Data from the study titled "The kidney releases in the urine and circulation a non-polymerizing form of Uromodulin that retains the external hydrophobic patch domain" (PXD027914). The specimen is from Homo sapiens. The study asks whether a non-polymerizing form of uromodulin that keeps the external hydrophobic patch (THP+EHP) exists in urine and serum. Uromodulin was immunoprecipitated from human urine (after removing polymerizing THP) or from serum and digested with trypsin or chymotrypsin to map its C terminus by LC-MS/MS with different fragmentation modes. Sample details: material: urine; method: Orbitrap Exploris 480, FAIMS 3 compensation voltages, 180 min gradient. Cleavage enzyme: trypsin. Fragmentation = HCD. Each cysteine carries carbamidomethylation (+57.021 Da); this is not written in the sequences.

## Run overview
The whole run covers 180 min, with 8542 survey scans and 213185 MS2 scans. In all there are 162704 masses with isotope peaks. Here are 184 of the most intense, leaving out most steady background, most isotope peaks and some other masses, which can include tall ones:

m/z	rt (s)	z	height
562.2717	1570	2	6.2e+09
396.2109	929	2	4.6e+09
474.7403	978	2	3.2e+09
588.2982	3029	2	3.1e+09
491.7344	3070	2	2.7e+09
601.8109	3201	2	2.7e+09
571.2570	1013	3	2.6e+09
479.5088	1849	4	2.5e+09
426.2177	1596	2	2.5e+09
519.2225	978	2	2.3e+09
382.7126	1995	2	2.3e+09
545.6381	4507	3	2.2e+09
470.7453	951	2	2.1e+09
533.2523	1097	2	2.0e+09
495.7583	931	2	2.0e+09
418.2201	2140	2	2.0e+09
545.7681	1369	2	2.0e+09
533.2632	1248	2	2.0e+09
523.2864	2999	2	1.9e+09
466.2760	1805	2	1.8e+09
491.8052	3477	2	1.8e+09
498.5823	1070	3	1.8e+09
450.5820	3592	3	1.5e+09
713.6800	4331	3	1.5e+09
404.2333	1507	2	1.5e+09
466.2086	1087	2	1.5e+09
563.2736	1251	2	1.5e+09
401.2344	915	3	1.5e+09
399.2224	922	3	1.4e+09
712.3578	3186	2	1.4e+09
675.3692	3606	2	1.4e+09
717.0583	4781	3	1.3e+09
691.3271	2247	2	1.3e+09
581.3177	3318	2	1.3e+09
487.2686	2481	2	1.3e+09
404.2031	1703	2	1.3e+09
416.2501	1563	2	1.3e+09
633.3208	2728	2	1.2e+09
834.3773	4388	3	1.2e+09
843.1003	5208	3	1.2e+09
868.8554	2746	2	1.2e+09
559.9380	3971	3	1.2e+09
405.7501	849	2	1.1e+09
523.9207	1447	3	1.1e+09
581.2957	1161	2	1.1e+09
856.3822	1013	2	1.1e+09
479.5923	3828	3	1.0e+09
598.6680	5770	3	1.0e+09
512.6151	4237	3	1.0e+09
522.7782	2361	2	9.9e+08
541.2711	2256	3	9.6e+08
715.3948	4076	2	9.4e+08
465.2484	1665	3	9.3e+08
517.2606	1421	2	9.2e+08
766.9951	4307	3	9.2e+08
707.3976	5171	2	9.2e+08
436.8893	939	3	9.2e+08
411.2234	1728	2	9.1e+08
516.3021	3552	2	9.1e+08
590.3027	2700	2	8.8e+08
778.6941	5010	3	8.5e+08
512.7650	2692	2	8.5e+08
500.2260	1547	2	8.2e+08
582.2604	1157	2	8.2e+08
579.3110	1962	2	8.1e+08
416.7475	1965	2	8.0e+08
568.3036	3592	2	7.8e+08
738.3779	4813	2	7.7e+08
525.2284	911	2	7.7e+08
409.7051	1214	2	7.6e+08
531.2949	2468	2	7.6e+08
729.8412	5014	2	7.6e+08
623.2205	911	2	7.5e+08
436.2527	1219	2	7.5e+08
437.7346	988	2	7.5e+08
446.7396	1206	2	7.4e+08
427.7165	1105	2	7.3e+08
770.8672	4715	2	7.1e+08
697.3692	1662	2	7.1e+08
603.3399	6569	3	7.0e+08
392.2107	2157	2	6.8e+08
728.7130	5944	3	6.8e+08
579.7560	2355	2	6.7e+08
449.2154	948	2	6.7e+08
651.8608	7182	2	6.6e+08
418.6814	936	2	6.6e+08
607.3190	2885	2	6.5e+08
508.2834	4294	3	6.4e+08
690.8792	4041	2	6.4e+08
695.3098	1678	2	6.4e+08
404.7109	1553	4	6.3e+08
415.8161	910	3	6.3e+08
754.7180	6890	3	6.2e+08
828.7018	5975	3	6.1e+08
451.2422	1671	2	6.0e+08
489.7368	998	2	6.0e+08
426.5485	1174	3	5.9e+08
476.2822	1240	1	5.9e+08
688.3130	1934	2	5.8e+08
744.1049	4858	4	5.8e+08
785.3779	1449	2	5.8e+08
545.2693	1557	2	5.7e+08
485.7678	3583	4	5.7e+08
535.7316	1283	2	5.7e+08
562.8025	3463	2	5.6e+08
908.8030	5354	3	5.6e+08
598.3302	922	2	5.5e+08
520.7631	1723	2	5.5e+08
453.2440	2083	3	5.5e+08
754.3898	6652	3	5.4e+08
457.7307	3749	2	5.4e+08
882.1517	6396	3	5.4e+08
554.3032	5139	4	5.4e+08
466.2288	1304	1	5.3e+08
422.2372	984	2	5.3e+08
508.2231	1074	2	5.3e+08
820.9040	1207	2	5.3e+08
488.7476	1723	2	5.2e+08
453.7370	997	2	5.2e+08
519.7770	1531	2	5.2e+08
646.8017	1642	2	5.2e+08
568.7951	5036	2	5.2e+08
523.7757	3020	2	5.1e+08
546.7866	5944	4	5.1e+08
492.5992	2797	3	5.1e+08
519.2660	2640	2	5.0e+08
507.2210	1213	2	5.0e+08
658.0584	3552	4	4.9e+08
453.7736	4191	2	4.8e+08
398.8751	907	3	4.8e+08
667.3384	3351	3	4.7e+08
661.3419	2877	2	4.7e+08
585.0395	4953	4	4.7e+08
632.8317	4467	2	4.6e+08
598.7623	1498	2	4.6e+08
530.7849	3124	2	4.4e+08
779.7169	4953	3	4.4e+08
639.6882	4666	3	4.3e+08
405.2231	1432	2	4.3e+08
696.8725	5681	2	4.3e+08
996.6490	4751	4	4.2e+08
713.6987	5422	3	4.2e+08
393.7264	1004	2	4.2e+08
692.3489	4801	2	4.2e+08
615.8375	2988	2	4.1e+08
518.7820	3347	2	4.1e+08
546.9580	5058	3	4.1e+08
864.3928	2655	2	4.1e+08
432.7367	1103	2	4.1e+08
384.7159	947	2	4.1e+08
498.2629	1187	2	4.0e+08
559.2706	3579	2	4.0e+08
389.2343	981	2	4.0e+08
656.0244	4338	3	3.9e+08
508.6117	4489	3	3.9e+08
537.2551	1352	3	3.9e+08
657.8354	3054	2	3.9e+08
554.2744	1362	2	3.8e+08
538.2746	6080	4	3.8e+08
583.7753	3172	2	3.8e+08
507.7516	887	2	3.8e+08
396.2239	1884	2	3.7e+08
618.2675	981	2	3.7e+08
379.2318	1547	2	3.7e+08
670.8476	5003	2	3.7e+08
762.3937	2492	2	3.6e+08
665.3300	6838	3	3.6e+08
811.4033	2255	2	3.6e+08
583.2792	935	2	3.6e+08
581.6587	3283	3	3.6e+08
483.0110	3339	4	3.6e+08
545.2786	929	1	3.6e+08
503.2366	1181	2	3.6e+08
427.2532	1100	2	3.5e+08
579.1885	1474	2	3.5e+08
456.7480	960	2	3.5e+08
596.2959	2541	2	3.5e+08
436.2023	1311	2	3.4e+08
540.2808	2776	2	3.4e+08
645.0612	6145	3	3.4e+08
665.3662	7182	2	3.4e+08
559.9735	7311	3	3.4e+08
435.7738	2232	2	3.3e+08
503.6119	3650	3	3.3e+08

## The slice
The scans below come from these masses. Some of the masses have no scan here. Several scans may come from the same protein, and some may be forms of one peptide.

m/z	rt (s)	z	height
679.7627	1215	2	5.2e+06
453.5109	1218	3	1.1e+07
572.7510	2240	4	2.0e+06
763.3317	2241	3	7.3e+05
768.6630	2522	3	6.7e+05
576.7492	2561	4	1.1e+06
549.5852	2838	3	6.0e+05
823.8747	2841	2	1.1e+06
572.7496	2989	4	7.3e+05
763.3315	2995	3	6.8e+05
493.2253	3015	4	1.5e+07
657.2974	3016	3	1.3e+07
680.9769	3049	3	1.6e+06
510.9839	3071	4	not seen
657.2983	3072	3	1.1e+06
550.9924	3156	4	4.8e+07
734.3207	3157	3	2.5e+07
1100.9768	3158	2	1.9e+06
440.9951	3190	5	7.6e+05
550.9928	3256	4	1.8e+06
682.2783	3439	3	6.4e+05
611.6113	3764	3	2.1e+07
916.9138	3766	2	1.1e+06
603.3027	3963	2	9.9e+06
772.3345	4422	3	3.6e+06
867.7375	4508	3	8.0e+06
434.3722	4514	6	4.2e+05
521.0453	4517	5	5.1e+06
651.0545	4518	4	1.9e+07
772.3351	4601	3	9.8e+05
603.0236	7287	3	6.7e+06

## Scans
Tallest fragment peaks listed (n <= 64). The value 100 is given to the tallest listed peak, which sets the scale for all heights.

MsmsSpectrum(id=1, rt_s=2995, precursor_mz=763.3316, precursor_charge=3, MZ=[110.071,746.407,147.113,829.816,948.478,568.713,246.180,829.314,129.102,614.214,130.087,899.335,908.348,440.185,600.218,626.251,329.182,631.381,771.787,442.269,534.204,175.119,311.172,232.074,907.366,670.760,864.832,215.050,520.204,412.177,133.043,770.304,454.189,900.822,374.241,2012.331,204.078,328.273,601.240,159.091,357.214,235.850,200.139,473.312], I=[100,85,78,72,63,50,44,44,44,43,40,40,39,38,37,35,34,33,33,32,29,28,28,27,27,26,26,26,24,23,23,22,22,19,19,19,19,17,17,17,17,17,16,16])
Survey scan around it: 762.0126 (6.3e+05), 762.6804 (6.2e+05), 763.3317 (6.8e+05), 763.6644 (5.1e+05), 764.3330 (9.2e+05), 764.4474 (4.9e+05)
Candidate sequences: {"ACAHWSGHCCLW[Oxidation]DASVQVK": "90%"}
Fragment annotation: 147.113 -> y1; 246.180 -> y2; 374.241 -> y3; 473.312 -> y4; 631.381 -> y6; 746.407 -> y7; 948.478 -> y8; 232.074 -> b2; 626.251 -> b5; 770.304 -> b7; 907.366 -> b8; 454.189 -> b8++; 534.204 -> b9++; 614.214 -> b10++; 670.760 -> b11++; 771.787 -> b12++; 829.314 -> b13++; 864.832 -> b14++; 908.348 -> b15++; 129.102 -> y1-H2O; 130.087 -> y1-NH3; 357.214 -> y3-NH3; 899.335 -> b15-H2O++; 204.078 -> a2; 110.071 -> immonium H; 133.043 -> immonium C(cam); 159.091 -> immonium W; 829.816 -> b13++ isotope

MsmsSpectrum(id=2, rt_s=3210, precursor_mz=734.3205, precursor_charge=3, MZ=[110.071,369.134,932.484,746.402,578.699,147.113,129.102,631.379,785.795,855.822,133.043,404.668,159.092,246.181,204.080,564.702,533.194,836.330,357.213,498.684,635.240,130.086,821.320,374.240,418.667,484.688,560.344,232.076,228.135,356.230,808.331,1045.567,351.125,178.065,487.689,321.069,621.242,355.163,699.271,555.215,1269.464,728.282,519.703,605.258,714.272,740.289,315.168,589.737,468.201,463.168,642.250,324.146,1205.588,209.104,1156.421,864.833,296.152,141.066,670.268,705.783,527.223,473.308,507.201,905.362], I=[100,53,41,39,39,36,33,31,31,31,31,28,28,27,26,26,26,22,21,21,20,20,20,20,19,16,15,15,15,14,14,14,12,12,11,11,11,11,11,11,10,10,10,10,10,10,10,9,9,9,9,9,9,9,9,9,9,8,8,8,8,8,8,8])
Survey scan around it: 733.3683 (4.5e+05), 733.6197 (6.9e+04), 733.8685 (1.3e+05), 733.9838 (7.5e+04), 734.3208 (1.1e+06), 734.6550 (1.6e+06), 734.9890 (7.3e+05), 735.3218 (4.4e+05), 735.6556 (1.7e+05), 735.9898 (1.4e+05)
Against scan 1, this peptide measures about 87.03 Da lighter. Recurring here: scan 1's y1, y2, y3, y4, y6 and y7. Shifted by that mass, divided by the ion's charge: that scan's b12++ to 728.282 (b11++ here), b13++ to 785.795 (b12++ here), b14++ to 821.320 (b13++ here), b15++ to 864.833 (b14++ here).
Candidate sequences: {"CAHWSGHCCLWDASVQVK": "99%"}
Fragment annotation: 147.113 -> y1; 246.181 -> y2; 374.240 -> y3; 473.308 -> y4; 560.344 -> y5; 631.379 -> y6; 746.402 -> y7; 932.484 -> y8; 1045.567 -> y9; 1205.588 -> y10; 232.076 -> b2; 369.134 -> b3; 555.215 -> b4; 642.250 -> b5; 699.271 -> b6; 836.330 -> b7; 418.667 -> b7++; 498.684 -> b8++; 578.699 -> b9++; 1269.464 -> b10; 635.240 -> b10++; 728.282 -> b11++; 785.795 -> b12++; 821.320 -> b13++; 864.833 -> b14++; 129.102 -> y1-H2O; 130.086 -> y1-NH3; 356.230 -> y3-H2O; 357.213 -> y3-NH3; 351.125 -> b3-H2O; 855.822 -> b14-H2O++; 905.362 -> b15-H2O++; 133.043 -> a1; 204.080 -> a2; 527.223 -> a4; 808.331 -> a7; 209.104 -> AH internal; 228.135 -> VQ internal; 296.152 -> HW-CO internal; 315.168 -> SVQ internal; 321.069 -> CC internal; 324.146 -> HW internal; 468.201 -> HWSG internal; 110.071 -> immonium H; 159.092 -> immonium W

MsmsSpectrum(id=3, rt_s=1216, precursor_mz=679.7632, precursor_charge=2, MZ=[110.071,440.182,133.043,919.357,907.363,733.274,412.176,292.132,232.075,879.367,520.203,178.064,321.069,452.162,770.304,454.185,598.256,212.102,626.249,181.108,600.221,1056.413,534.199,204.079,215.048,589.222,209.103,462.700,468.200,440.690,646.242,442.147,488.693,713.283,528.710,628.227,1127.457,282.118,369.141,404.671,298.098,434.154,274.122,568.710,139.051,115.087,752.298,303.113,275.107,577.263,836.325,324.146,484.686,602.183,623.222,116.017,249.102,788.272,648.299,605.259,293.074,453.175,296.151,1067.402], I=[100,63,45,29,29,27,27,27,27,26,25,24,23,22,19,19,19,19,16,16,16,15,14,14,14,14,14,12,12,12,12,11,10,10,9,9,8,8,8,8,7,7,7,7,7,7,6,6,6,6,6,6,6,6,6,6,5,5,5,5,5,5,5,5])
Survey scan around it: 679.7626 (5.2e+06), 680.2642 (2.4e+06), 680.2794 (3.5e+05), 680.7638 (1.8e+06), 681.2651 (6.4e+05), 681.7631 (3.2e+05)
Against scan 1, this peptide measures about 929.46 Da lighter. Shared peaks include scan 1's b2, b5, b7, b8, b8++ and b9++.
Candidate sequences: {"ACAHWSGHCCL": "99%"}
Fragment annotation: 292.132 -> y2; 452.162 -> y3; 589.222 -> y4; 646.242 -> y5; 733.274 -> y6; 919.357 -> y7; 1056.413 -> y8; 528.710 -> y8++; 1127.457 -> y9; 232.075 -> b2; 303.113 -> b3; 626.249 -> b5; 713.283 -> b6; 770.304 -> b7; 907.363 -> b8; 454.185 -> b8++; 1067.402 -> b9; 534.199 -> b9++; 274.122 -> y2-H2O; 434.154 -> y3-H2O; 752.298 -> b7-H2O; 204.079 -> a2; 598.256 -> a5; 879.367 -> a8; 181.108 -> AH-CO internal; 209.103 -> AH internal; 282.118 -> SGH internal; 293.074 -> CC-CO internal; 296.151 -> HW-CO internal; 298.098 -> HC internal; 321.069 -> CC internal; 324.146 -> HW internal; 442.147 -> SGHC internal; 468.200 -> HWSG internal; 110.071 -> immonium H; 133.043 -> immonium C(cam)

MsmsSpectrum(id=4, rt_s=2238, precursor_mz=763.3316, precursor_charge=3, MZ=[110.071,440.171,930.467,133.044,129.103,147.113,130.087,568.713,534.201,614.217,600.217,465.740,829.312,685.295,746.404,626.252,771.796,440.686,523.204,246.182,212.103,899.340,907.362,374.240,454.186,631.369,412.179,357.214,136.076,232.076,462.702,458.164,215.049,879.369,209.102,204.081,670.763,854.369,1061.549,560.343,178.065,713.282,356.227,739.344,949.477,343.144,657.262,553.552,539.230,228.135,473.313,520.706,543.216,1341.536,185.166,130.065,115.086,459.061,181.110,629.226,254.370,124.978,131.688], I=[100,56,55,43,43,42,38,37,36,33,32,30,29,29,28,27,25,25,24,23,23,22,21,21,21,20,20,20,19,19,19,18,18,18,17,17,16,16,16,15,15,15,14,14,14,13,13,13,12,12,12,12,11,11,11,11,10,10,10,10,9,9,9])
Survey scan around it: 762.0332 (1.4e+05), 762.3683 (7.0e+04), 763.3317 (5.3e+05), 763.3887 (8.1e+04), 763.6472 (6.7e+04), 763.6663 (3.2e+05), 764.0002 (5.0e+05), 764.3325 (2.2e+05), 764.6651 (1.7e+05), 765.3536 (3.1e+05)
The same precursor as scan 1, but 13 min earlier. Recurring here: scan 1's b12++, b13++, y1, y2, y3, y4, y6 and y7.
Candidate sequences: {"ACAHWSGHCCLW[Oxidation]DASVQVK": "90%"}
Fragment annotation: 147.113 -> y1; 246.182 -> y2; 374.240 -> y3; 473.313 -> y4; 560.343 -> y5; 631.369 -> y6; 746.404 -> y7; 1061.549 -> y9; 232.076 -> b2; 440.171 -> b4; 626.252 -> b5; 713.282 -> b6; 907.362 -> b8; 454.186 -> b8++; 534.201 -> b9++; 614.217 -> b10++; 670.763 -> b11++; 771.796 -> b12++; 829.312 -> b13++; 129.103 -> y1-H2O; 130.087 -> y1-NH3; 356.227 -> y3-H2O; 357.214 -> y3-NH3; 930.467 -> y8-H2O; 465.740 -> y8-H2O++; 899.340 -> b15-H2O++; 204.081 -> a2; 412.179 -> a4; 879.369 -> a8; 181.110 -> AH-CO internal; 209.102 -> AH internal; 228.135 -> VQ internal; 110.071 -> immonium H; 133.044 -> immonium C(cam)

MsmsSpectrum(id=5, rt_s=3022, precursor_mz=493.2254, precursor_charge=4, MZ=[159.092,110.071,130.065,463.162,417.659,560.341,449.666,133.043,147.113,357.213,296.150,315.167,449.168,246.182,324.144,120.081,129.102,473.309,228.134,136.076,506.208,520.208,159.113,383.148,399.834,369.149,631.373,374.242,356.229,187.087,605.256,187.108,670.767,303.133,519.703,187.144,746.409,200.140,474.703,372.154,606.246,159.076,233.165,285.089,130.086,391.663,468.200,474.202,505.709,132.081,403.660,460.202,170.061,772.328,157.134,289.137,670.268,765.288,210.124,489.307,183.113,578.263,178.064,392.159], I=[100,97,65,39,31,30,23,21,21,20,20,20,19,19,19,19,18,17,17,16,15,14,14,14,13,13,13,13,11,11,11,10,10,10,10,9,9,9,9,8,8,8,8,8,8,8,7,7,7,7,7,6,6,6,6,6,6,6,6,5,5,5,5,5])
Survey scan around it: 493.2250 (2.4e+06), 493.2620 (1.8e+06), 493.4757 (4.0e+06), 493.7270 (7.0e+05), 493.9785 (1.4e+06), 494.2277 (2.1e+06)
Compared with scan 2, this peptide measures about 231.07 Da lighter. Shared peaks include scan 2's y1, y2, y3, y4, y5, y6 and y7. Moved by the same mass, divided by the ion's charge: that scan's b4 to 324.144 (b2 here), b6 to 468.200 (b4 here), b7 to 605.256 (b5 here), b7++ to 303.133 (b5++ here), b8++ to 383.148 (b6++ here).
Candidate sequences: {"HWSGHCCLWDASVQVK": "99%"}
Fragment annotation: 147.113 -> y1; 246.182 -> y2; 374.242 -> y3; 473.309 -> y4; 560.341 -> y5; 631.373 -> y6; 746.409 -> y7; 324.144 -> b2; 468.200 -> b4; 605.256 -> b5; 303.133 -> b5++; 765.288 -> b6; 383.148 -> b6++; 463.162 -> b7++; 519.703 -> b8++; 670.268 -> b10++; 129.102 -> y1-H2O; 130.086 -> y1-NH3; 356.229 -> y3-H2O; 357.213 -> y3-NH3; 296.150 -> a2; 159.076 -> AS internal; 159.113 -> SV-CO internal; 187.108 -> SV internal; 200.140 -> VQ-CO internal; 228.134 -> VQ internal; 315.167 -> SVQ internal; 460.202 -> CLW internal; 110.071 -> immonium H; 133.043 -> immonium C(cam); 159.092 -> immonium W; 670.767 -> b10++ isotope

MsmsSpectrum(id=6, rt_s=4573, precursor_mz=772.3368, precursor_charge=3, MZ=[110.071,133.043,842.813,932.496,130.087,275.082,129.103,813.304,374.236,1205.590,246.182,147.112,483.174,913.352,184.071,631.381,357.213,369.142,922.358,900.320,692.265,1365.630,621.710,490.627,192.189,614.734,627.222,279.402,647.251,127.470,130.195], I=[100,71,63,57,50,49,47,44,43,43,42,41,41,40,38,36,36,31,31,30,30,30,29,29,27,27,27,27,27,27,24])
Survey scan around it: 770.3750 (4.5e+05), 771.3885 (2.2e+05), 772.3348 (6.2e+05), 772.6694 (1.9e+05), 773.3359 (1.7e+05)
Relative to scan 1, this peptide measures about 27.02 Da heavier. The peaks in common include that scan's y1, y2, y3 and y6. Shifted by that mass, divided by the ion's charge: scan 1's b13++ to 842.813.
Candidate sequences: {"[Carbamyl]-ACAHWSGHCCLWDASVQVK": "90%"}
Fragment annotation: 147.112 -> y1; 246.182 -> y2; 374.236 -> y3; 631.381 -> y6; 932.496 -> y8; 1205.590 -> y10; 1365.630 -> y11; 275.082 -> b2; 483.174 -> b4; 813.304 -> b7; 692.265 -> b11++; 842.813 -> b13++; 129.103 -> y1-H2O; 130.087 -> y1-NH3; 357.213 -> y3-NH3; 110.071 -> immonium H; 133.043 -> immonium C(cam)

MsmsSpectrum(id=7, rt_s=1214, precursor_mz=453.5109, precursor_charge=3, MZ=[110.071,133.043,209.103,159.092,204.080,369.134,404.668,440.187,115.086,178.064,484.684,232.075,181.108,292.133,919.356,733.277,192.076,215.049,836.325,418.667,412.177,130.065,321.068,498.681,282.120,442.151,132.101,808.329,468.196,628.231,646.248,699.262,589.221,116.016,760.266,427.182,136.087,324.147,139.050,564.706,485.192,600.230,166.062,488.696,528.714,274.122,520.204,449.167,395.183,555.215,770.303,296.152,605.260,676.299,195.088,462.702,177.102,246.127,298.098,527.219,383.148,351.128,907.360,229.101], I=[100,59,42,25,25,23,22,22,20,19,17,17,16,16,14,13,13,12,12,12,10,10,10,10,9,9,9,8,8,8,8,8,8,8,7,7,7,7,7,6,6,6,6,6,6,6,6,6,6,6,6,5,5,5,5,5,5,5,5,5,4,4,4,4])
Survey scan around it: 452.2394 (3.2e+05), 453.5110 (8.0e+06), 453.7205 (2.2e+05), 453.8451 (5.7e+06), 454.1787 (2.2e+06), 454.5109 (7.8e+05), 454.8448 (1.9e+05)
The same neutral mass as scan 3, in a different charge state and at about the same time. The peaks in common include scan 3's b7, b8, y2, y4, y5, y6, y7 and y8++.
Candidate sequences: {"ACAHWSGHCCL": "99%"}
Fragment annotation: 132.101 -> y1; 292.133 -> y2; 589.221 -> y4; 646.248 -> y5; 733.277 -> y6; 919.356 -> y7; 528.714 -> y8++; 232.075 -> b2; 770.303 -> b7; 907.360 -> b8; 274.122 -> y2-H2O; 555.215 -> y9-H2O++; 204.080 -> a2; 282.120 -> SGH internal; 369.134 -> CAH internal; 395.183 -> AHW internal; 442.151 -> SGHC internal; 468.196 -> HWSG internal; 110.071 -> immonium H; 133.043 -> immonium C(cam); 159.092 -> immonium W

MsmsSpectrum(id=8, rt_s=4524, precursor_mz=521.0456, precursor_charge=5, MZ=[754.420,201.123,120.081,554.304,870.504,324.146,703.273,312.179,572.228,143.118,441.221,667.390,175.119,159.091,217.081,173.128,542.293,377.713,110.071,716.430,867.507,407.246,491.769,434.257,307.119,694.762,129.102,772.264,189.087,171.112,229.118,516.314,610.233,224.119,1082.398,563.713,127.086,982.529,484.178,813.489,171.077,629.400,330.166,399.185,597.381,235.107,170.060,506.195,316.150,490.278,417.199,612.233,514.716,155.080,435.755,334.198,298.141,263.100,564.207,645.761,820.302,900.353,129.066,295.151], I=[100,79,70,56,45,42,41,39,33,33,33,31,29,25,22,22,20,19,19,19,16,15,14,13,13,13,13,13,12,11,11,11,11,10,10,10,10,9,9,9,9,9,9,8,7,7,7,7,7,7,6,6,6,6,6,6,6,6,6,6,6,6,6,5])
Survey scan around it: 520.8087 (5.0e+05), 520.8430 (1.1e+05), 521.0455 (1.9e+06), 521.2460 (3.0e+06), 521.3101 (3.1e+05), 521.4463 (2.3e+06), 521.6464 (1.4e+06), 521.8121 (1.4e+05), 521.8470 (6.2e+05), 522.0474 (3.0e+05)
Candidate sequences: {"WHCQCKQDFN[Deamidated]ITDISLLEHR": "90%"}
Fragment annotation: 175.119 -> y1; 312.179 -> y2; 441.221 -> y3; 554.304 -> y4; 667.390 -> y5; 334.198 -> y5++; 754.420 -> y6; 377.713 -> y6++; 867.507 -> y7; 434.257 -> y7++; 982.529 -> y8; 491.769 -> y8++; 542.293 -> y9++; 324.146 -> b2; 484.178 -> b3; 612.233 -> b4; 772.264 -> b5; 900.353 -> b6; 514.716 -> b7++; 572.228 -> b8++; 645.761 -> b9++; 703.273 -> b10++; 295.151 -> y2-NH3; 506.195 -> b7-NH3++; 563.713 -> b8-NH3++; 694.762 -> b10-NH3++; 173.128 -> IS-CO internal; 189.087 -> TD-CO internal; 201.123 -> IS internal; 217.081 -> TD internal; 229.118 -> N[Deamidated]I internal; 298.141 -> DIS-H2O internal; 316.150 -> DIS internal; 330.166 -> N[Deamidated]IT internal; 417.199 -> TDIS internal; 110.071 -> immonium H; 120.081 -> immonium F; 159.091 -> immonium W

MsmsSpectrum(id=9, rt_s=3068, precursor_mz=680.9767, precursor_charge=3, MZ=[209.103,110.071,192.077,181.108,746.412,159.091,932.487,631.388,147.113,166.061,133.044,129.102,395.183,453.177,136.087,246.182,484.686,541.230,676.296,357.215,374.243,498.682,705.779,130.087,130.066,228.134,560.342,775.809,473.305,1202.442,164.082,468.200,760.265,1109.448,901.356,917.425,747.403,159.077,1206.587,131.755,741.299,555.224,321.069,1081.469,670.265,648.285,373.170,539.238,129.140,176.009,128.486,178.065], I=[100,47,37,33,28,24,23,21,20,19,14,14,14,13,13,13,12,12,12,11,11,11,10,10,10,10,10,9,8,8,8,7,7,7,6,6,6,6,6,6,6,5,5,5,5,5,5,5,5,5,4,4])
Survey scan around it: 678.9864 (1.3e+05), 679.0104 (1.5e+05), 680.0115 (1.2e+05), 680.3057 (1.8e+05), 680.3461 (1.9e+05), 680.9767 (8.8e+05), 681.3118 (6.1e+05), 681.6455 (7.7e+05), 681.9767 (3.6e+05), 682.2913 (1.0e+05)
Compared with scan 5, the neutral mass is about 71.04 Da heavier. The peaks in common include that scan's y1, y2, y3, y4, y5, y6 and y7. Moved by the same mass, divided by the ion's charge: that scan's b2 to 395.183 (b3 here), b4 to 539.238 (b5 here), b5 to 676.296 (b6 here), b7++ to 498.682 (b8++ here), b8++ to 555.224 (b9++ here).
Candidate sequences: {"AHWSGHCCLWDASVQVK": "99%"}
Fragment annotation: 147.113 -> y1; 246.182 -> y2; 374.243 -> y3; 473.305 -> y4; 560.342 -> y5; 631.388 -> y6; 746.412 -> y7; 932.487 -> y8; 209.103 -> b2; 395.183 -> b3; 539.238 -> b5; 676.296 -> b6; 498.682 -> b8++; 1109.448 -> b9; 555.224 -> b9++; 705.779 -> b11++; 741.299 -> b12++; 129.102 -> y1-H2O; 130.087 -> y1-NH3; 357.215 -> y3-NH3; 775.809 -> b13-H2O++; 181.108 -> a2; 159.077 -> AS internal; 228.134 -> VQ internal; 321.069 -> CC internal; 373.170 -> DASV internal; 468.200 -> HWSG internal; 110.071 -> immonium H; 133.044 -> immonium C(cam); 159.091 -> immonium W

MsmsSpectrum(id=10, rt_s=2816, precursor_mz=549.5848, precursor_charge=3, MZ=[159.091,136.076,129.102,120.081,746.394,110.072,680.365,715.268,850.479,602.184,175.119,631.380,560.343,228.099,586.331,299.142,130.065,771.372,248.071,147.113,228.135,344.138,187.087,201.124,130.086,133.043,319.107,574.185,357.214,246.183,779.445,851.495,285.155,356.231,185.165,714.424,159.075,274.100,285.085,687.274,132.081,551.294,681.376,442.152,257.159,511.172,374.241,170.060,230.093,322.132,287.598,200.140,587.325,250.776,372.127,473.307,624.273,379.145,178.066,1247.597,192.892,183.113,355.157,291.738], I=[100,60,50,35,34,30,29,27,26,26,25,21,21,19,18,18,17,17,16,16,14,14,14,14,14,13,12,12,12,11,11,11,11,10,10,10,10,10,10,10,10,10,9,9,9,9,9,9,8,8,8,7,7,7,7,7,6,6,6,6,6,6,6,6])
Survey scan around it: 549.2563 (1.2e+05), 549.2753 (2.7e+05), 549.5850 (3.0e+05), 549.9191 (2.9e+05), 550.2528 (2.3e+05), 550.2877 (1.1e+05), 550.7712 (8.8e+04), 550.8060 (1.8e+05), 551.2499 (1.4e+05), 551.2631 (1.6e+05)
Relative to scan 5, this peptide measures about 323.14 Da lighter. Shared peaks include scan 5's y1, y2, y3, y4, y5 and y6. Moved by the same mass: that scan's b6 to 442.152 (b4 here).
Candidate sequences: {"SGHCCLWDASVQVK": "99%"}
Fragment annotation: 147.113 -> y1; 246.183 -> y2; 374.241 -> y3; 473.307 -> y4; 560.343 -> y5; 631.380 -> y6; 442.152 -> b4; 602.184 -> b5; 715.268 -> b6; 129.102 -> y1-H2O; 130.086 -> y1-NH3; 356.231 -> y3-H2O; 357.214 -> y3-NH3; 574.185 -> a5; 687.274 -> a6; 110.072 -> immonium H; 133.043 -> immonium C(cam); 159.091 -> immonium W

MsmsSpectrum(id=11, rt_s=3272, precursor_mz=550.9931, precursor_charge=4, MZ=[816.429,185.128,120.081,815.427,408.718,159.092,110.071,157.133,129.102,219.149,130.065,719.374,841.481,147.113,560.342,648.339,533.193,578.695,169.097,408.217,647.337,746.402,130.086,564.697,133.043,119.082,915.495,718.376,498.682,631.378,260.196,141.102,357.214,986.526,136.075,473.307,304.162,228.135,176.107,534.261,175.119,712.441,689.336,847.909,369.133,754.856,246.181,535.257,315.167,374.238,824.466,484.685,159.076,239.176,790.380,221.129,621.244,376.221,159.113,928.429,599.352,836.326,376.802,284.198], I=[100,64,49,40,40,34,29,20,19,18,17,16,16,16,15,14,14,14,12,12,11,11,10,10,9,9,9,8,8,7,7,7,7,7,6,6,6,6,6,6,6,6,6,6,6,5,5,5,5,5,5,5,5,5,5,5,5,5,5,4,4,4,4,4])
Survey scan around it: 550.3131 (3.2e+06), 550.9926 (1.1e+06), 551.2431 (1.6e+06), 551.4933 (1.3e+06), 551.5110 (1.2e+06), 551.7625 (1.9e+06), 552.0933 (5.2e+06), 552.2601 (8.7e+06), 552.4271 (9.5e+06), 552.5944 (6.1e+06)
The same neutral mass as scan 2, at another charge. Recurring here: that scan's b9++, y1, y2, y3, y4, y5, y6 and y7.
Candidate sequences: {"CAHWSGHCCLWDASVQVK": "99%"}
Fragment annotation: 147.113 -> y1; 246.181 -> y2; 374.238 -> y3; 473.307 -> y4; 560.342 -> y5; 631.378 -> y6; 746.402 -> y7; 369.133 -> b3; 836.326 -> b7; 498.682 -> b8++; 578.695 -> b9++; 129.102 -> y1-H2O; 130.086 -> y1-NH3; 357.214 -> y3-NH3; 133.043 -> a1; 315.167 -> SVQ internal; 110.071 -> immonium H; 159.092 -> immonium W

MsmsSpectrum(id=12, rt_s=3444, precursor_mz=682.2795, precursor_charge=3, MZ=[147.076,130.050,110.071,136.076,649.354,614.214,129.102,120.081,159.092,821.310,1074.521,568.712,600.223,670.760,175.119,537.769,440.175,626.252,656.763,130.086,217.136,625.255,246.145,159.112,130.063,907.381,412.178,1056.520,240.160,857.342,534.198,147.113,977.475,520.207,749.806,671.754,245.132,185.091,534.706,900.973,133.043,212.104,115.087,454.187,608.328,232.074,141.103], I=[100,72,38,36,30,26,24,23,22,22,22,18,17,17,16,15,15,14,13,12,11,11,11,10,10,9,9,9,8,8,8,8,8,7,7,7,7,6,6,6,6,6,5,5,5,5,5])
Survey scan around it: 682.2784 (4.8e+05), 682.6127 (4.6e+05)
Compared with scan 3, this peptide measures about 686.30 Da heavier. Shared peaks include scan 3's b2, b5, b8, b8++ and b9++.
Candidate sequences: {"ACAHWSGHCCLWDASVQ": "99%"}
Fragment annotation: 147.076 -> y1; 246.145 -> y2; 232.074 -> b2; 440.175 -> b4; 626.252 -> b5; 907.381 -> b8; 454.187 -> b8++; 534.198 -> b9++; 614.214 -> b10++; 670.760 -> b11++; 821.310 -> b13++; 130.050 -> y1-NH3; 412.178 -> a4; 110.071 -> immonium H; 133.043 -> immonium C(cam); 159.092 -> immonium W

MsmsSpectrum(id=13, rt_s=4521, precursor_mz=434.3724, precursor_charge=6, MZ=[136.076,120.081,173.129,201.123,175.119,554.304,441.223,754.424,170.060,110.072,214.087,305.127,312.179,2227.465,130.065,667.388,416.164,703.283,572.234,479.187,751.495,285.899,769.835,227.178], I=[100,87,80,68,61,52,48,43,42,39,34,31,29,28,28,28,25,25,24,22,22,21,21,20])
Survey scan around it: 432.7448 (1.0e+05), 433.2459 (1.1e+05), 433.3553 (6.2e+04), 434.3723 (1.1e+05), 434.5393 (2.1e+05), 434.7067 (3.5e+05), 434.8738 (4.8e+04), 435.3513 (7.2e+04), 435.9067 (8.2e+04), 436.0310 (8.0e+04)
Same neutral mass as scan 8, at another charge and at about the same time. The peaks in common include that scan's b8++, b10++, y1, y2, y3, y4, y5 and y6.
Candidate sequences: {"WHCQCKQDFN[Deamidated]ITDISLLEHR": "85%"}
Fragment annotation: 175.119 -> y1; 312.179 -> y2; 441.223 -> y3; 554.304 -> y4; 667.388 -> y5; 754.424 -> y6; 572.234 -> b8++; 703.283 -> b10++; 173.129 -> IS-CO internal; 201.123 -> IS internal; 227.178 -> LL internal; 110.072 -> immonium H; 120.081 -> immonium F

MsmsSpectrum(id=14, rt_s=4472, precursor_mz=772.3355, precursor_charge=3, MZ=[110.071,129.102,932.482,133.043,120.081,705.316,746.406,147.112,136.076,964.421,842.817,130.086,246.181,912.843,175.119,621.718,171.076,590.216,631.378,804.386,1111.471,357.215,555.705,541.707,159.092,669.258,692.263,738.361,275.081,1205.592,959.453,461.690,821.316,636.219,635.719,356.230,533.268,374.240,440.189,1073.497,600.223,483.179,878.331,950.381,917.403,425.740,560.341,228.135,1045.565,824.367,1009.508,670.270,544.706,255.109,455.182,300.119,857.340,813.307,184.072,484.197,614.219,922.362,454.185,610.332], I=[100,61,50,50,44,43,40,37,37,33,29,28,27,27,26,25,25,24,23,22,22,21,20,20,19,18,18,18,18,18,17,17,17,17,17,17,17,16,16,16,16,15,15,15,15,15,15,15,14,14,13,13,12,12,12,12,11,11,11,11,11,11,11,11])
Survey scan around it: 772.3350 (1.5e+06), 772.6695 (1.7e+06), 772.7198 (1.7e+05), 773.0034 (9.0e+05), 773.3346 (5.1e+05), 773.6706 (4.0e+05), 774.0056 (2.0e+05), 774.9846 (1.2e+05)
The same precursor as scan 6, but 2 min earlier. The peaks in common include that scan's b11++, b13++, y1, y2, y3, y6, y8 and y10.
Candidate sequences: {"[Carbamyl]-ACAHWSGHCCLWDASVQVK": "85%"}
Fragment annotation: 147.112 -> y1; 246.181 -> y2; 374.240 -> y3; 560.341 -> y5; 631.378 -> y6; 746.406 -> y7; 932.482 -> y8; 1045.565 -> y9; 1205.592 -> y10; 275.081 -> b2; 483.179 -> b4; 669.258 -> b5; 813.307 -> b7; 950.381 -> b8; 555.705 -> b9++; 635.719 -> b10++; 692.263 -> b11++; 842.817 -> b13++; 878.331 -> b14++; 129.102 -> y1-H2O; 130.086 -> y1-NH3; 356.230 -> y3-H2O; 357.215 -> y3-NH3; 912.843 -> b15-H2O++; 455.182 -> a4; 228.135 -> VQ internal; 110.071 -> immonium H; 133.043 -> immonium C(cam); 159.092 -> immonium W; 636.219 -> b10++ isotope

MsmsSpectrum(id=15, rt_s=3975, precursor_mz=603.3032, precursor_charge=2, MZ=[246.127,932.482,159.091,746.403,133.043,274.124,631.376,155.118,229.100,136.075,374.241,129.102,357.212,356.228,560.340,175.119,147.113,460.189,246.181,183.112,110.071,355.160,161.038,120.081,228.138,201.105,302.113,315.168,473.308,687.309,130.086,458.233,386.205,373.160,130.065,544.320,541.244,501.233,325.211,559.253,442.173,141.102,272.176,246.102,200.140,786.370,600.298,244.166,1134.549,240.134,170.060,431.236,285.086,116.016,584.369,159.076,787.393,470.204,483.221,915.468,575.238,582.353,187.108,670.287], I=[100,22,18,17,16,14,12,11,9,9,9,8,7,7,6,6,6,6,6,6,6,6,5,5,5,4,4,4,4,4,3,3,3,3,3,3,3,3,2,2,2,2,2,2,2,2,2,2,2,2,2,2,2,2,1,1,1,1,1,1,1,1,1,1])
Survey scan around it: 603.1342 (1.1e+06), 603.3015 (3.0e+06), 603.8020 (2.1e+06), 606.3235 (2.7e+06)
Against scan 10, the neutral mass is about 441.14 Da lighter. Shared peaks include scan 10's y1, y2, y3, y4, y5 and y6. Shifted by that mass: scan 10's b6 to 274.124 (b2 here).
Candidate sequences: {"CLWDASVQVK": "99%"}
Fragment annotation: 147.113 -> y1; 246.181 -> y2; 374.241 -> y3; 473.308 -> y4; 560.340 -> y5; 631.376 -> y6; 746.403 -> y7; 932.482 -> y8; 274.124 -> b2; 129.102 -> y1-H2O; 130.086 -> y1-NH3; 356.228 -> y3-H2O; 357.212 -> y3-NH3; 458.233 -> y8-NH3++; 133.043 -> a1; 246.127 -> a2; 159.076 -> AS internal; 187.108 -> SV internal; 302.113 -> WD internal; 315.168 -> SVQ internal; 386.205 -> ASVQ internal; 159.091 -> immonium W

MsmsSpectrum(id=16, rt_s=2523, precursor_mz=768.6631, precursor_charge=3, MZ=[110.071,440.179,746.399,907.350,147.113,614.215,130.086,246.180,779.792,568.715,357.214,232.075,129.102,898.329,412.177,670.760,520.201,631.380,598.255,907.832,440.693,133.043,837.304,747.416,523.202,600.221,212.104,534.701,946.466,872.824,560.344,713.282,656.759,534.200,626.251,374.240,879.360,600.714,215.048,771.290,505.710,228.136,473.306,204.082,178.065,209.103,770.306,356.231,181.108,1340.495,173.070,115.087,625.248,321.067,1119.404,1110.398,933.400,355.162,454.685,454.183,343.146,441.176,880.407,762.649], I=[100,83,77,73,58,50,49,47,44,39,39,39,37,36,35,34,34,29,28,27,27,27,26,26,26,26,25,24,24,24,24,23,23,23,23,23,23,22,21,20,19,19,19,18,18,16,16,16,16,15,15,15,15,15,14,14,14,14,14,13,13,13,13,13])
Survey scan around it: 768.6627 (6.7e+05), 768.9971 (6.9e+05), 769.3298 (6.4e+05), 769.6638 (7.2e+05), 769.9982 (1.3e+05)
Compared with scan 14, this peptide measures about 11.02 Da lighter. Shared peaks include scan 14's y1, y2, y3, y5, y6 and y7. Moved by the same mass, divided by the ion's charge: that scan's b13++ to 837.304, b14++ to 872.824.
Candidate sequences: {"ACAHWSGHCCLW[Dioxidation]DASVQVK": "90%"}
Fragment annotation: 147.113 -> y1; 246.180 -> y2; 374.240 -> y3; 473.306 -> y4; 560.344 -> y5; 631.380 -> y6; 746.399 -> y7; 232.075 -> b2; 440.179 -> b4; 626.251 -> b5; 713.282 -> b6; 770.306 -> b7; 907.350 -> b8; 454.183 -> b8++; 534.200 -> b9++; 614.215 -> b10++; 1340.495 -> b11; 670.760 -> b11++; 779.792 -> b12++; 837.304 -> b13++; 872.824 -> b14++; 129.102 -> y1-H2O; 130.086 -> y1-NH3; 356.231 -> y3-H2O; 357.214 -> y3-NH3; 946.466 -> y8-H2O; 204.082 -> a2; 412.177 -> a4; 598.255 -> a5; 762.649 -> parent-H2O+++; 181.108 -> AH-CO internal; 209.103 -> AH internal; 228.136 -> VQ internal; 321.067 -> CC internal; 110.071 -> immonium H; 133.043 -> immonium C(cam); 454.685 -> b8++ isotope; 534.701 -> b9++ isotope

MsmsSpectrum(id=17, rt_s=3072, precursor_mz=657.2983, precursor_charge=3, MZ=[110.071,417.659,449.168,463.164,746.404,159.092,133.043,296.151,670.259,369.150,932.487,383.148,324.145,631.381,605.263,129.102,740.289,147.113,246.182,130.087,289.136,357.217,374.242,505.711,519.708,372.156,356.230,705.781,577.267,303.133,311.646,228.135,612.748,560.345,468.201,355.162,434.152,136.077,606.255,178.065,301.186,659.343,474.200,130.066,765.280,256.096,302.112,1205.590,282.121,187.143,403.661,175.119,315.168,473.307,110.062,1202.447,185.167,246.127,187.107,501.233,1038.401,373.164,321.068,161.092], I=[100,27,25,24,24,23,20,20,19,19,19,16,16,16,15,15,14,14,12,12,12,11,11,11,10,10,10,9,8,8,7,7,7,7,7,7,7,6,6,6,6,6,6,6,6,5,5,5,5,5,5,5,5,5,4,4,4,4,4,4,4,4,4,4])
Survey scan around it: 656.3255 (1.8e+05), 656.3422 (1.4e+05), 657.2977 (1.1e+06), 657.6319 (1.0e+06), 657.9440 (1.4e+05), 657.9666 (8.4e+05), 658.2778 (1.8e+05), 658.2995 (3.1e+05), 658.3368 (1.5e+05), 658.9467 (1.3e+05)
Same neutral mass as scan 5, in a different charge state. Shared peaks include scan 5's b10++, y1, y2, y3, y4, y5, y6 and y7.
Candidate sequences: {"HWSGHCCLWDASVQVK": "99%"}
Fragment annotation: 147.113 -> y1; 246.182 -> y2; 374.242 -> y3; 473.307 -> y4; 560.345 -> y5; 631.381 -> y6; 746.404 -> y7; 932.487 -> y8; 1205.590 -> y10; 324.145 -> b2; 468.201 -> b4; 605.263 -> b5; 303.133 -> b5++; 765.280 -> b6; 383.148 -> b6++; 463.164 -> b7++; 1038.401 -> b8; 519.708 -> b8++; 612.748 -> b9++; 670.259 -> b10++; 705.781 -> b11++; 129.102 -> y1-H2O; 130.087 -> y1-NH3; 356.230 -> y3-H2O; 357.217 -> y3-NH3; 740.289 -> b12-H2O++; 296.151 -> a2; 577.267 -> a5; 187.107 -> SV internal; 228.135 -> VQ internal; 282.121 -> SGH internal; 302.112 -> WD internal; 315.168 -> SVQ internal; 321.068 -> CC internal; 434.152 -> CCL internal; 110.071 -> immonium H; 133.043 -> immonium C(cam); 159.092 -> immonium W

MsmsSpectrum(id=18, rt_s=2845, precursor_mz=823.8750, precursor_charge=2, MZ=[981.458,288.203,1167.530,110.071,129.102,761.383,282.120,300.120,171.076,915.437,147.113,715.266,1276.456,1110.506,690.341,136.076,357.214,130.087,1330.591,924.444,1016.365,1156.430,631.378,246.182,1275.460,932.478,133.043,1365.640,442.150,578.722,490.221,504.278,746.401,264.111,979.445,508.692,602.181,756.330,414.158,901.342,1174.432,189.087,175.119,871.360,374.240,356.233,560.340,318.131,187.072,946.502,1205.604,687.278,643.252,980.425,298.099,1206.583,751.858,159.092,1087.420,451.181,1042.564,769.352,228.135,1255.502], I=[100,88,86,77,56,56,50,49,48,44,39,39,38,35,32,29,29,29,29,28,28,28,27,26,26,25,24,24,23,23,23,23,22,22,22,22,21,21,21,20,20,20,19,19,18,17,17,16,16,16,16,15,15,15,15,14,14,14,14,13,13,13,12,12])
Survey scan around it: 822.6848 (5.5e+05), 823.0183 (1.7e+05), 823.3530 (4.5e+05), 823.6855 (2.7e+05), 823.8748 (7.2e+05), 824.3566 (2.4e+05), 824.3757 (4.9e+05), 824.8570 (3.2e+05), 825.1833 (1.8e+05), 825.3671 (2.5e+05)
The same neutral mass as scan 10, at another charge and at about the same time. Shared peaks include that scan's b4, b5, b6, y1, y2, y3, y5 and y6.
Candidate sequences: {"SGHCCLWDASVQVK": "99%"}
Fragment annotation: 147.113 -> y1; 246.182 -> y2; 374.240 -> y3; 560.340 -> y5; 631.378 -> y6; 746.401 -> y7; 932.478 -> y8; 1205.604 -> y10; 1365.640 -> y11; 751.858 -> y12++; 282.120 -> b3; 442.150 -> b4; 602.181 -> b5; 715.266 -> b6; 901.342 -> b7; 451.181 -> b7++; 1016.365 -> b8; 508.692 -> b8++; 1087.420 -> b9; 1174.432 -> b10; 129.102 -> y1-H2O; 130.087 -> y1-NH3; 356.233 -> y3-H2O; 357.214 -> y3-NH3; 264.111 -> b3-H2O; 1156.430 -> b10-H2O; 578.722 -> b10-H2O++; 1255.502 -> b11-H2O; 414.158 -> a4; 110.071 -> immonium H; 133.043 -> immonium C(cam); 159.092 -> immonium W

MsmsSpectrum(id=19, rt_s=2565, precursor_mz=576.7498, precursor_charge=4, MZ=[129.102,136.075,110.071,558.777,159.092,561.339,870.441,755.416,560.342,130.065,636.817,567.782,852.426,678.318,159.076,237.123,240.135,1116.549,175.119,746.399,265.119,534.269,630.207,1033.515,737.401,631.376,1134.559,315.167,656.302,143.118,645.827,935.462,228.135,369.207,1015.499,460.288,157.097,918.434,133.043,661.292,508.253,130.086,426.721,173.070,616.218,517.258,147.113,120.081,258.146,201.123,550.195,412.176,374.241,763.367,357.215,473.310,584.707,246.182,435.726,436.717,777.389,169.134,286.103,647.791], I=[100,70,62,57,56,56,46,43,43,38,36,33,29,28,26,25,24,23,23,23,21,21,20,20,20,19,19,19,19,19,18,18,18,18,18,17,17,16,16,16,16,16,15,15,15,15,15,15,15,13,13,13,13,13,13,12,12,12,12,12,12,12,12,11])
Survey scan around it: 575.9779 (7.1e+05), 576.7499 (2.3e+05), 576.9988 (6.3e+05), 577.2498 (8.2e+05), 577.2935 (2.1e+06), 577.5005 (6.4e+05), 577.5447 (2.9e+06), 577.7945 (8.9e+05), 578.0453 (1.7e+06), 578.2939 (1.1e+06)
The same neutral mass as scan 16, in a different charge state. A modification may sit on another residue here, which would move the fragments between the two sites. Shared peaks include that scan's y1, y2, y3, y4, y5, y6 and y7.
Candidate sequences: {"ACAHW[Dioxidation]SGHCCLWDASVQVK": "75%", "ACAHWSGHCCLW[Dioxidation]DASVQVK": "5%"}
Fragment annotation under the best match: 147.113 -> y1; 246.182 -> y2; 374.241 -> y3; 473.310 -> y4; 560.342 -> y5; 631.376 -> y6; 746.399 -> y7; 550.195 -> b9++; 630.207 -> b10++; 129.102 -> y1-H2O; 130.086 -> y1-NH3; 357.215 -> y3-NH3; 240.135 -> ASV-H2O internal; 258.146 -> ASV internal; 315.167 -> SVQ internal; 110.071 -> immonium H; 133.043 -> immonium C(cam); 159.092 -> immonium W

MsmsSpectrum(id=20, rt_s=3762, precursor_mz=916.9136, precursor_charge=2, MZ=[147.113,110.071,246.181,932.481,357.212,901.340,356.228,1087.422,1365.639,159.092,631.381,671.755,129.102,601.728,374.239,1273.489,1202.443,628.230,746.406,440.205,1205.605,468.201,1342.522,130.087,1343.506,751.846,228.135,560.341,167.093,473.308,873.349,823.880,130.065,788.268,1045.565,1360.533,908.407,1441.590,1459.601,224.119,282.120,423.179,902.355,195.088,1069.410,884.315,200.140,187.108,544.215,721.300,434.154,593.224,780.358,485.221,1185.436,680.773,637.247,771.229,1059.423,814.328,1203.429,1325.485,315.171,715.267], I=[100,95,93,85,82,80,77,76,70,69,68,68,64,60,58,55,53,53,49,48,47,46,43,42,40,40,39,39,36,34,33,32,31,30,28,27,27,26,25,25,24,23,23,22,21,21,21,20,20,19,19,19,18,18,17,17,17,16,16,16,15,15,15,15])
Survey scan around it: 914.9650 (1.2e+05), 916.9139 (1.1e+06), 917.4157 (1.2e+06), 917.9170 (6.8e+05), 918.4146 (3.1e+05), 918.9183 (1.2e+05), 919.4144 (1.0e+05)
Relative to scan 5, the neutral mass is about 137.06 Da lighter. Recurring here: that scan's y1, y2, y3, y4, y5, y6 and y7. Moved by the same mass, divided by the ion's charge: that scan's b5 to 468.201 (b4 here), b6 to 628.230 (b5 here), b10++ to 601.728 (b9++ here).
Candidate sequences: {"WSGHCCLWDASVQVK": "99%"}
Fragment annotation: 147.113 -> y1; 246.181 -> y2; 374.239 -> y3; 473.308 -> y4; 560.341 -> y5; 631.381 -> y6; 746.406 -> y7; 932.481 -> y8; 1045.565 -> y9; 1205.605 -> y10; 1365.639 -> y11; 751.846 -> y12++; 780.358 -> y13++; 823.880 -> y14++; 468.201 -> b4; 628.230 -> b5; 788.268 -> b6; 901.340 -> b7; 1087.422 -> b8; 544.215 -> b8++; 1202.443 -> b9; 601.728 -> b9++; 1273.489 -> b10; 637.247 -> b10++; 1360.533 -> b11; 680.773 -> b11++; 1459.601 -> b12; 129.102 -> y1-H2O; 130.087 -> y1-NH3; 356.228 -> y3-H2O; 357.212 -> y3-NH3; 1069.410 -> b8-H2O; 1342.522 -> b11-H2O; 671.755 -> b11-H2O++; 1441.590 -> b12-H2O; 721.300 -> b12-H2O++; 440.205 -> a4; 873.349 -> a7; 1059.423 -> a8; 908.407 -> parent-NH3++; 167.093 -> GH-CO internal; 187.108 -> SV internal; 195.088 -> GH internal; 200.140 -> VQ-CO internal; 228.135 -> VQ internal; 282.120 -> SGH internal; 434.154 -> CCL internal; 110.071 -> immonium H; 159.092 -> immonium W

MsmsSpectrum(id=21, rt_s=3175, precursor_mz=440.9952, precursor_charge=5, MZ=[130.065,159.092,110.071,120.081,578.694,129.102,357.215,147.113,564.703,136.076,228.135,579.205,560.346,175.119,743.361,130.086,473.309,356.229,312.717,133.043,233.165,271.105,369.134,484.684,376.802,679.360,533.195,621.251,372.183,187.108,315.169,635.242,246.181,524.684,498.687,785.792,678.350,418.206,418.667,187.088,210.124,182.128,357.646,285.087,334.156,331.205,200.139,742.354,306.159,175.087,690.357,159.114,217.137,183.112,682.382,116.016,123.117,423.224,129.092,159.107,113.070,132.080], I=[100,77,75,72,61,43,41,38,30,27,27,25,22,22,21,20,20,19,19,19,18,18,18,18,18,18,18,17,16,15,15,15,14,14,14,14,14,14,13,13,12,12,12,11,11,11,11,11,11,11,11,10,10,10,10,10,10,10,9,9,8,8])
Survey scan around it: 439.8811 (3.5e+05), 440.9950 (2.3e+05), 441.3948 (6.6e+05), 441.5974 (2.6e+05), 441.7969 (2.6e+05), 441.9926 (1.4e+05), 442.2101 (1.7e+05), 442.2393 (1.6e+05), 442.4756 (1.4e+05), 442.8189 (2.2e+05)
The same neutral mass as scan 2, in a different charge state. Shared peaks include that scan's b8++, b9++, b10++, b12++, y1, y2, y4 and y5.
Candidate sequences: {"CAHWSGHCCLWDASVQVK": "99%"}
Fragment annotation: 147.113 -> y1; 246.181 -> y2; 473.309 -> y4; 560.346 -> y5; 369.134 -> b3; 418.667 -> b7++; 498.687 -> b8++; 578.694 -> b9++; 635.242 -> b10++; 785.792 -> b12++; 129.102 -> y1-H2O; 130.086 -> y1-NH3; 356.229 -> y3-H2O; 357.215 -> y3-NH3; 133.043 -> a1; 315.169 -> SVQ internal; 110.071 -> immonium H; 159.092 -> immonium W

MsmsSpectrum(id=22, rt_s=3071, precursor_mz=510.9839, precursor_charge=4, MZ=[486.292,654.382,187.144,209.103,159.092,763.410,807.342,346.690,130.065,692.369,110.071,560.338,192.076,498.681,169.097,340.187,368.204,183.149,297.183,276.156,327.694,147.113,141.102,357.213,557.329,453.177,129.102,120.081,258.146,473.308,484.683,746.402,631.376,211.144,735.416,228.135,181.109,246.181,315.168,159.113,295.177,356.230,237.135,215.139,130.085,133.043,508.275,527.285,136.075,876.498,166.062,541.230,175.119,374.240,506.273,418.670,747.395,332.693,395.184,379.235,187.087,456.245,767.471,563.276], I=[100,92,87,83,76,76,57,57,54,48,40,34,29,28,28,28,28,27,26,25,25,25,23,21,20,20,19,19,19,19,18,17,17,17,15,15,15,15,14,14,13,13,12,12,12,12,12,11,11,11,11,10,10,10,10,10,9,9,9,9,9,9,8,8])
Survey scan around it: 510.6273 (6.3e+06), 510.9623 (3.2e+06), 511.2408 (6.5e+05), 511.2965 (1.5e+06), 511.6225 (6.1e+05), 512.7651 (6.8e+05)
The same neutral mass as scan 9, in a different charge state and at about the same time. Shared peaks include that scan's b8++, y1, y2, y3, y4, y5, y6 and y7.
Candidate sequences: {"AHWSGHCCLWDASVQVK": "99%"}
Fragment annotation: 147.113 -> y1; 246.181 -> y2; 374.240 -> y3; 473.308 -> y4; 560.338 -> y5; 631.376 -> y6; 746.402 -> y7; 209.103 -> b2; 395.184 -> b3; 418.670 -> b7++; 498.681 -> b8++; 129.102 -> y1-H2O; 130.085 -> y1-NH3; 356.230 -> y3-H2O; 357.213 -> y3-NH3; 181.109 -> a2; 258.146 -> ASV internal; 315.168 -> SVQ internal; 110.071 -> immonium H; 133.043 -> immonium C(cam); 159.092 -> immonium W

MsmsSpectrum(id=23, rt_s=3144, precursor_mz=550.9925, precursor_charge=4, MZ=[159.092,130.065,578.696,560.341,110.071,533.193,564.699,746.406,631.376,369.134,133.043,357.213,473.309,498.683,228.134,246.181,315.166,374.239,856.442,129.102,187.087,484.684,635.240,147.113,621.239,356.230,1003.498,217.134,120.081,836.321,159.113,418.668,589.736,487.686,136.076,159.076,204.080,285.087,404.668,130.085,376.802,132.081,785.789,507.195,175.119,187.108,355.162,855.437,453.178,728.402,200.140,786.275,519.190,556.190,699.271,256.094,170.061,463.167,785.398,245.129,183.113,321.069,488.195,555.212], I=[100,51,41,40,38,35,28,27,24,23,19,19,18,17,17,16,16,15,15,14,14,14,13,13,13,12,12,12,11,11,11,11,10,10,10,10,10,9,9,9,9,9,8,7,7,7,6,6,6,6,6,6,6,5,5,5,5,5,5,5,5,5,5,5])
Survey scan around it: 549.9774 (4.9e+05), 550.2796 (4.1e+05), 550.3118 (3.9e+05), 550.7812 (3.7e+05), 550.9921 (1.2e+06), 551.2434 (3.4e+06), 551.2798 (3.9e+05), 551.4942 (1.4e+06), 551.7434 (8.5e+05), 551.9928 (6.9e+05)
Same neutral mass as scan 2, in a different charge state. The peaks in common include that scan's b12++, y1, y2, y3, y4, y5, y6 and y7.
Candidate sequences: {"CAHWSGHCCLWDASVQVK": "99%"}
Fragment annotation: 147.113 -> y1; 246.181 -> y2; 374.239 -> y3; 473.309 -> y4; 560.341 -> y5; 631.376 -> y6; 746.406 -> y7; 369.134 -> b3; 555.212 -> b4; 699.271 -> b6; 836.321 -> b7; 418.668 -> b7++; 498.683 -> b8++; 578.696 -> b9++; 635.240 -> b10++; 785.789 -> b12++; 129.102 -> y1-H2O; 130.085 -> y1-NH3; 356.230 -> y3-H2O; 357.213 -> y3-NH3; 728.402 -> y7-H2O; 133.043 -> a1; 204.080 -> a2; 159.076 -> AS internal; 159.113 -> SV-CO internal; 187.108 -> SV internal; 200.140 -> VQ-CO internal; 228.134 -> VQ internal; 315.166 -> SVQ internal; 321.069 -> CC internal; 110.071 -> immonium H; 159.092 -> immonium W

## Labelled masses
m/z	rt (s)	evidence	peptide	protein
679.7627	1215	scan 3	ACAHWSGHCCL	UMOD
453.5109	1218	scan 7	ACAHWSGHCCL	UMOD
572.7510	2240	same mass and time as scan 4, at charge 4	ACAHWSGHCCLW[Oxidation]DASVQVK	UMOD
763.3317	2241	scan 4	ACAHWSGHCCLW[Oxidation]DASVQVK	UMOD
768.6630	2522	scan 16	ACAHWSGHCCLW[Dioxidation]DASVQVK	UMOD
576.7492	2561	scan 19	ACAHW[Dioxidation]SGHCCLWDASVQVK (uncertain)	UMOD, if the peptide is right
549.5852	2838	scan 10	SGHCCLWDASVQVK	UMOD
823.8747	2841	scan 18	SGHCCLWDASVQVK	UMOD
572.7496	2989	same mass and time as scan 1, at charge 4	ACAHWSGHCCLW[Oxidation]DASVQVK	UMOD
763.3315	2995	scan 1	ACAHWSGHCCLW[Oxidation]DASVQVK	UMOD
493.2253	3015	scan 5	HWSGHCCLWDASVQVK	UMOD
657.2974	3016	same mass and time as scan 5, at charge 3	HWSGHCCLWDASVQVK	UMOD
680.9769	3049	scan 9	AHWSGHCCLWDASVQVK	UMOD
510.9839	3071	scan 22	AHWSGHCCLWDASVQVK	UMOD
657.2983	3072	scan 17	HWSGHCCLWDASVQVK	UMOD
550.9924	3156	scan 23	CAHWSGHCCLWDASVQVK	UMOD
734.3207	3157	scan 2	CAHWSGHCCLWDASVQVK	UMOD
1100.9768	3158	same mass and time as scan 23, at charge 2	CAHWSGHCCLWDASVQVK	UMOD
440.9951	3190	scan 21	CAHWSGHCCLWDASVQVK	UMOD
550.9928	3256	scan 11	CAHWSGHCCLWDASVQVK	UMOD
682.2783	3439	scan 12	ACAHWSGHCCLWDASVQ	UMOD
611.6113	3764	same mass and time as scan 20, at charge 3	WSGHCCLWDASVQVK	UMOD
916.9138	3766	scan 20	WSGHCCLWDASVQVK	UMOD
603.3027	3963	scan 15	CLWDASVQVK	UMOD
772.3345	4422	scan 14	[Carbamyl]-ACAHWSGHCCLWDASVQVK	UMOD
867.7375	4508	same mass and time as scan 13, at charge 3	WHCQCKQDFN[Deamidated]ITDISLLEHR	UMOD
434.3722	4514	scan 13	WHCQCKQDFN[Deamidated]ITDISLLEHR	UMOD
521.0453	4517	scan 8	WHCQCKQDFN[Deamidated]ITDISLLEHR	UMOD
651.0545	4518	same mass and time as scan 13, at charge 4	WHCQCKQDFN[Deamidated]ITDISLLEHR	UMOD
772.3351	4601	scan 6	[Carbamyl]-ACAHWSGHCCLWDASVQVK	UMOD
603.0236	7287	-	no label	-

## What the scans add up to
- Scans 1, 2, 3, 4, 5, 6, 7, 8, 9, 10, 11, 12, 13, 14, 15, 16, 17, 18, 20, 21, 22 and 23: 10 peptides of Uromodulin (UMOD, P07911). These scans cover residues 247-265 and 313-332 of its 640 residues. Scan 19 may belong here too.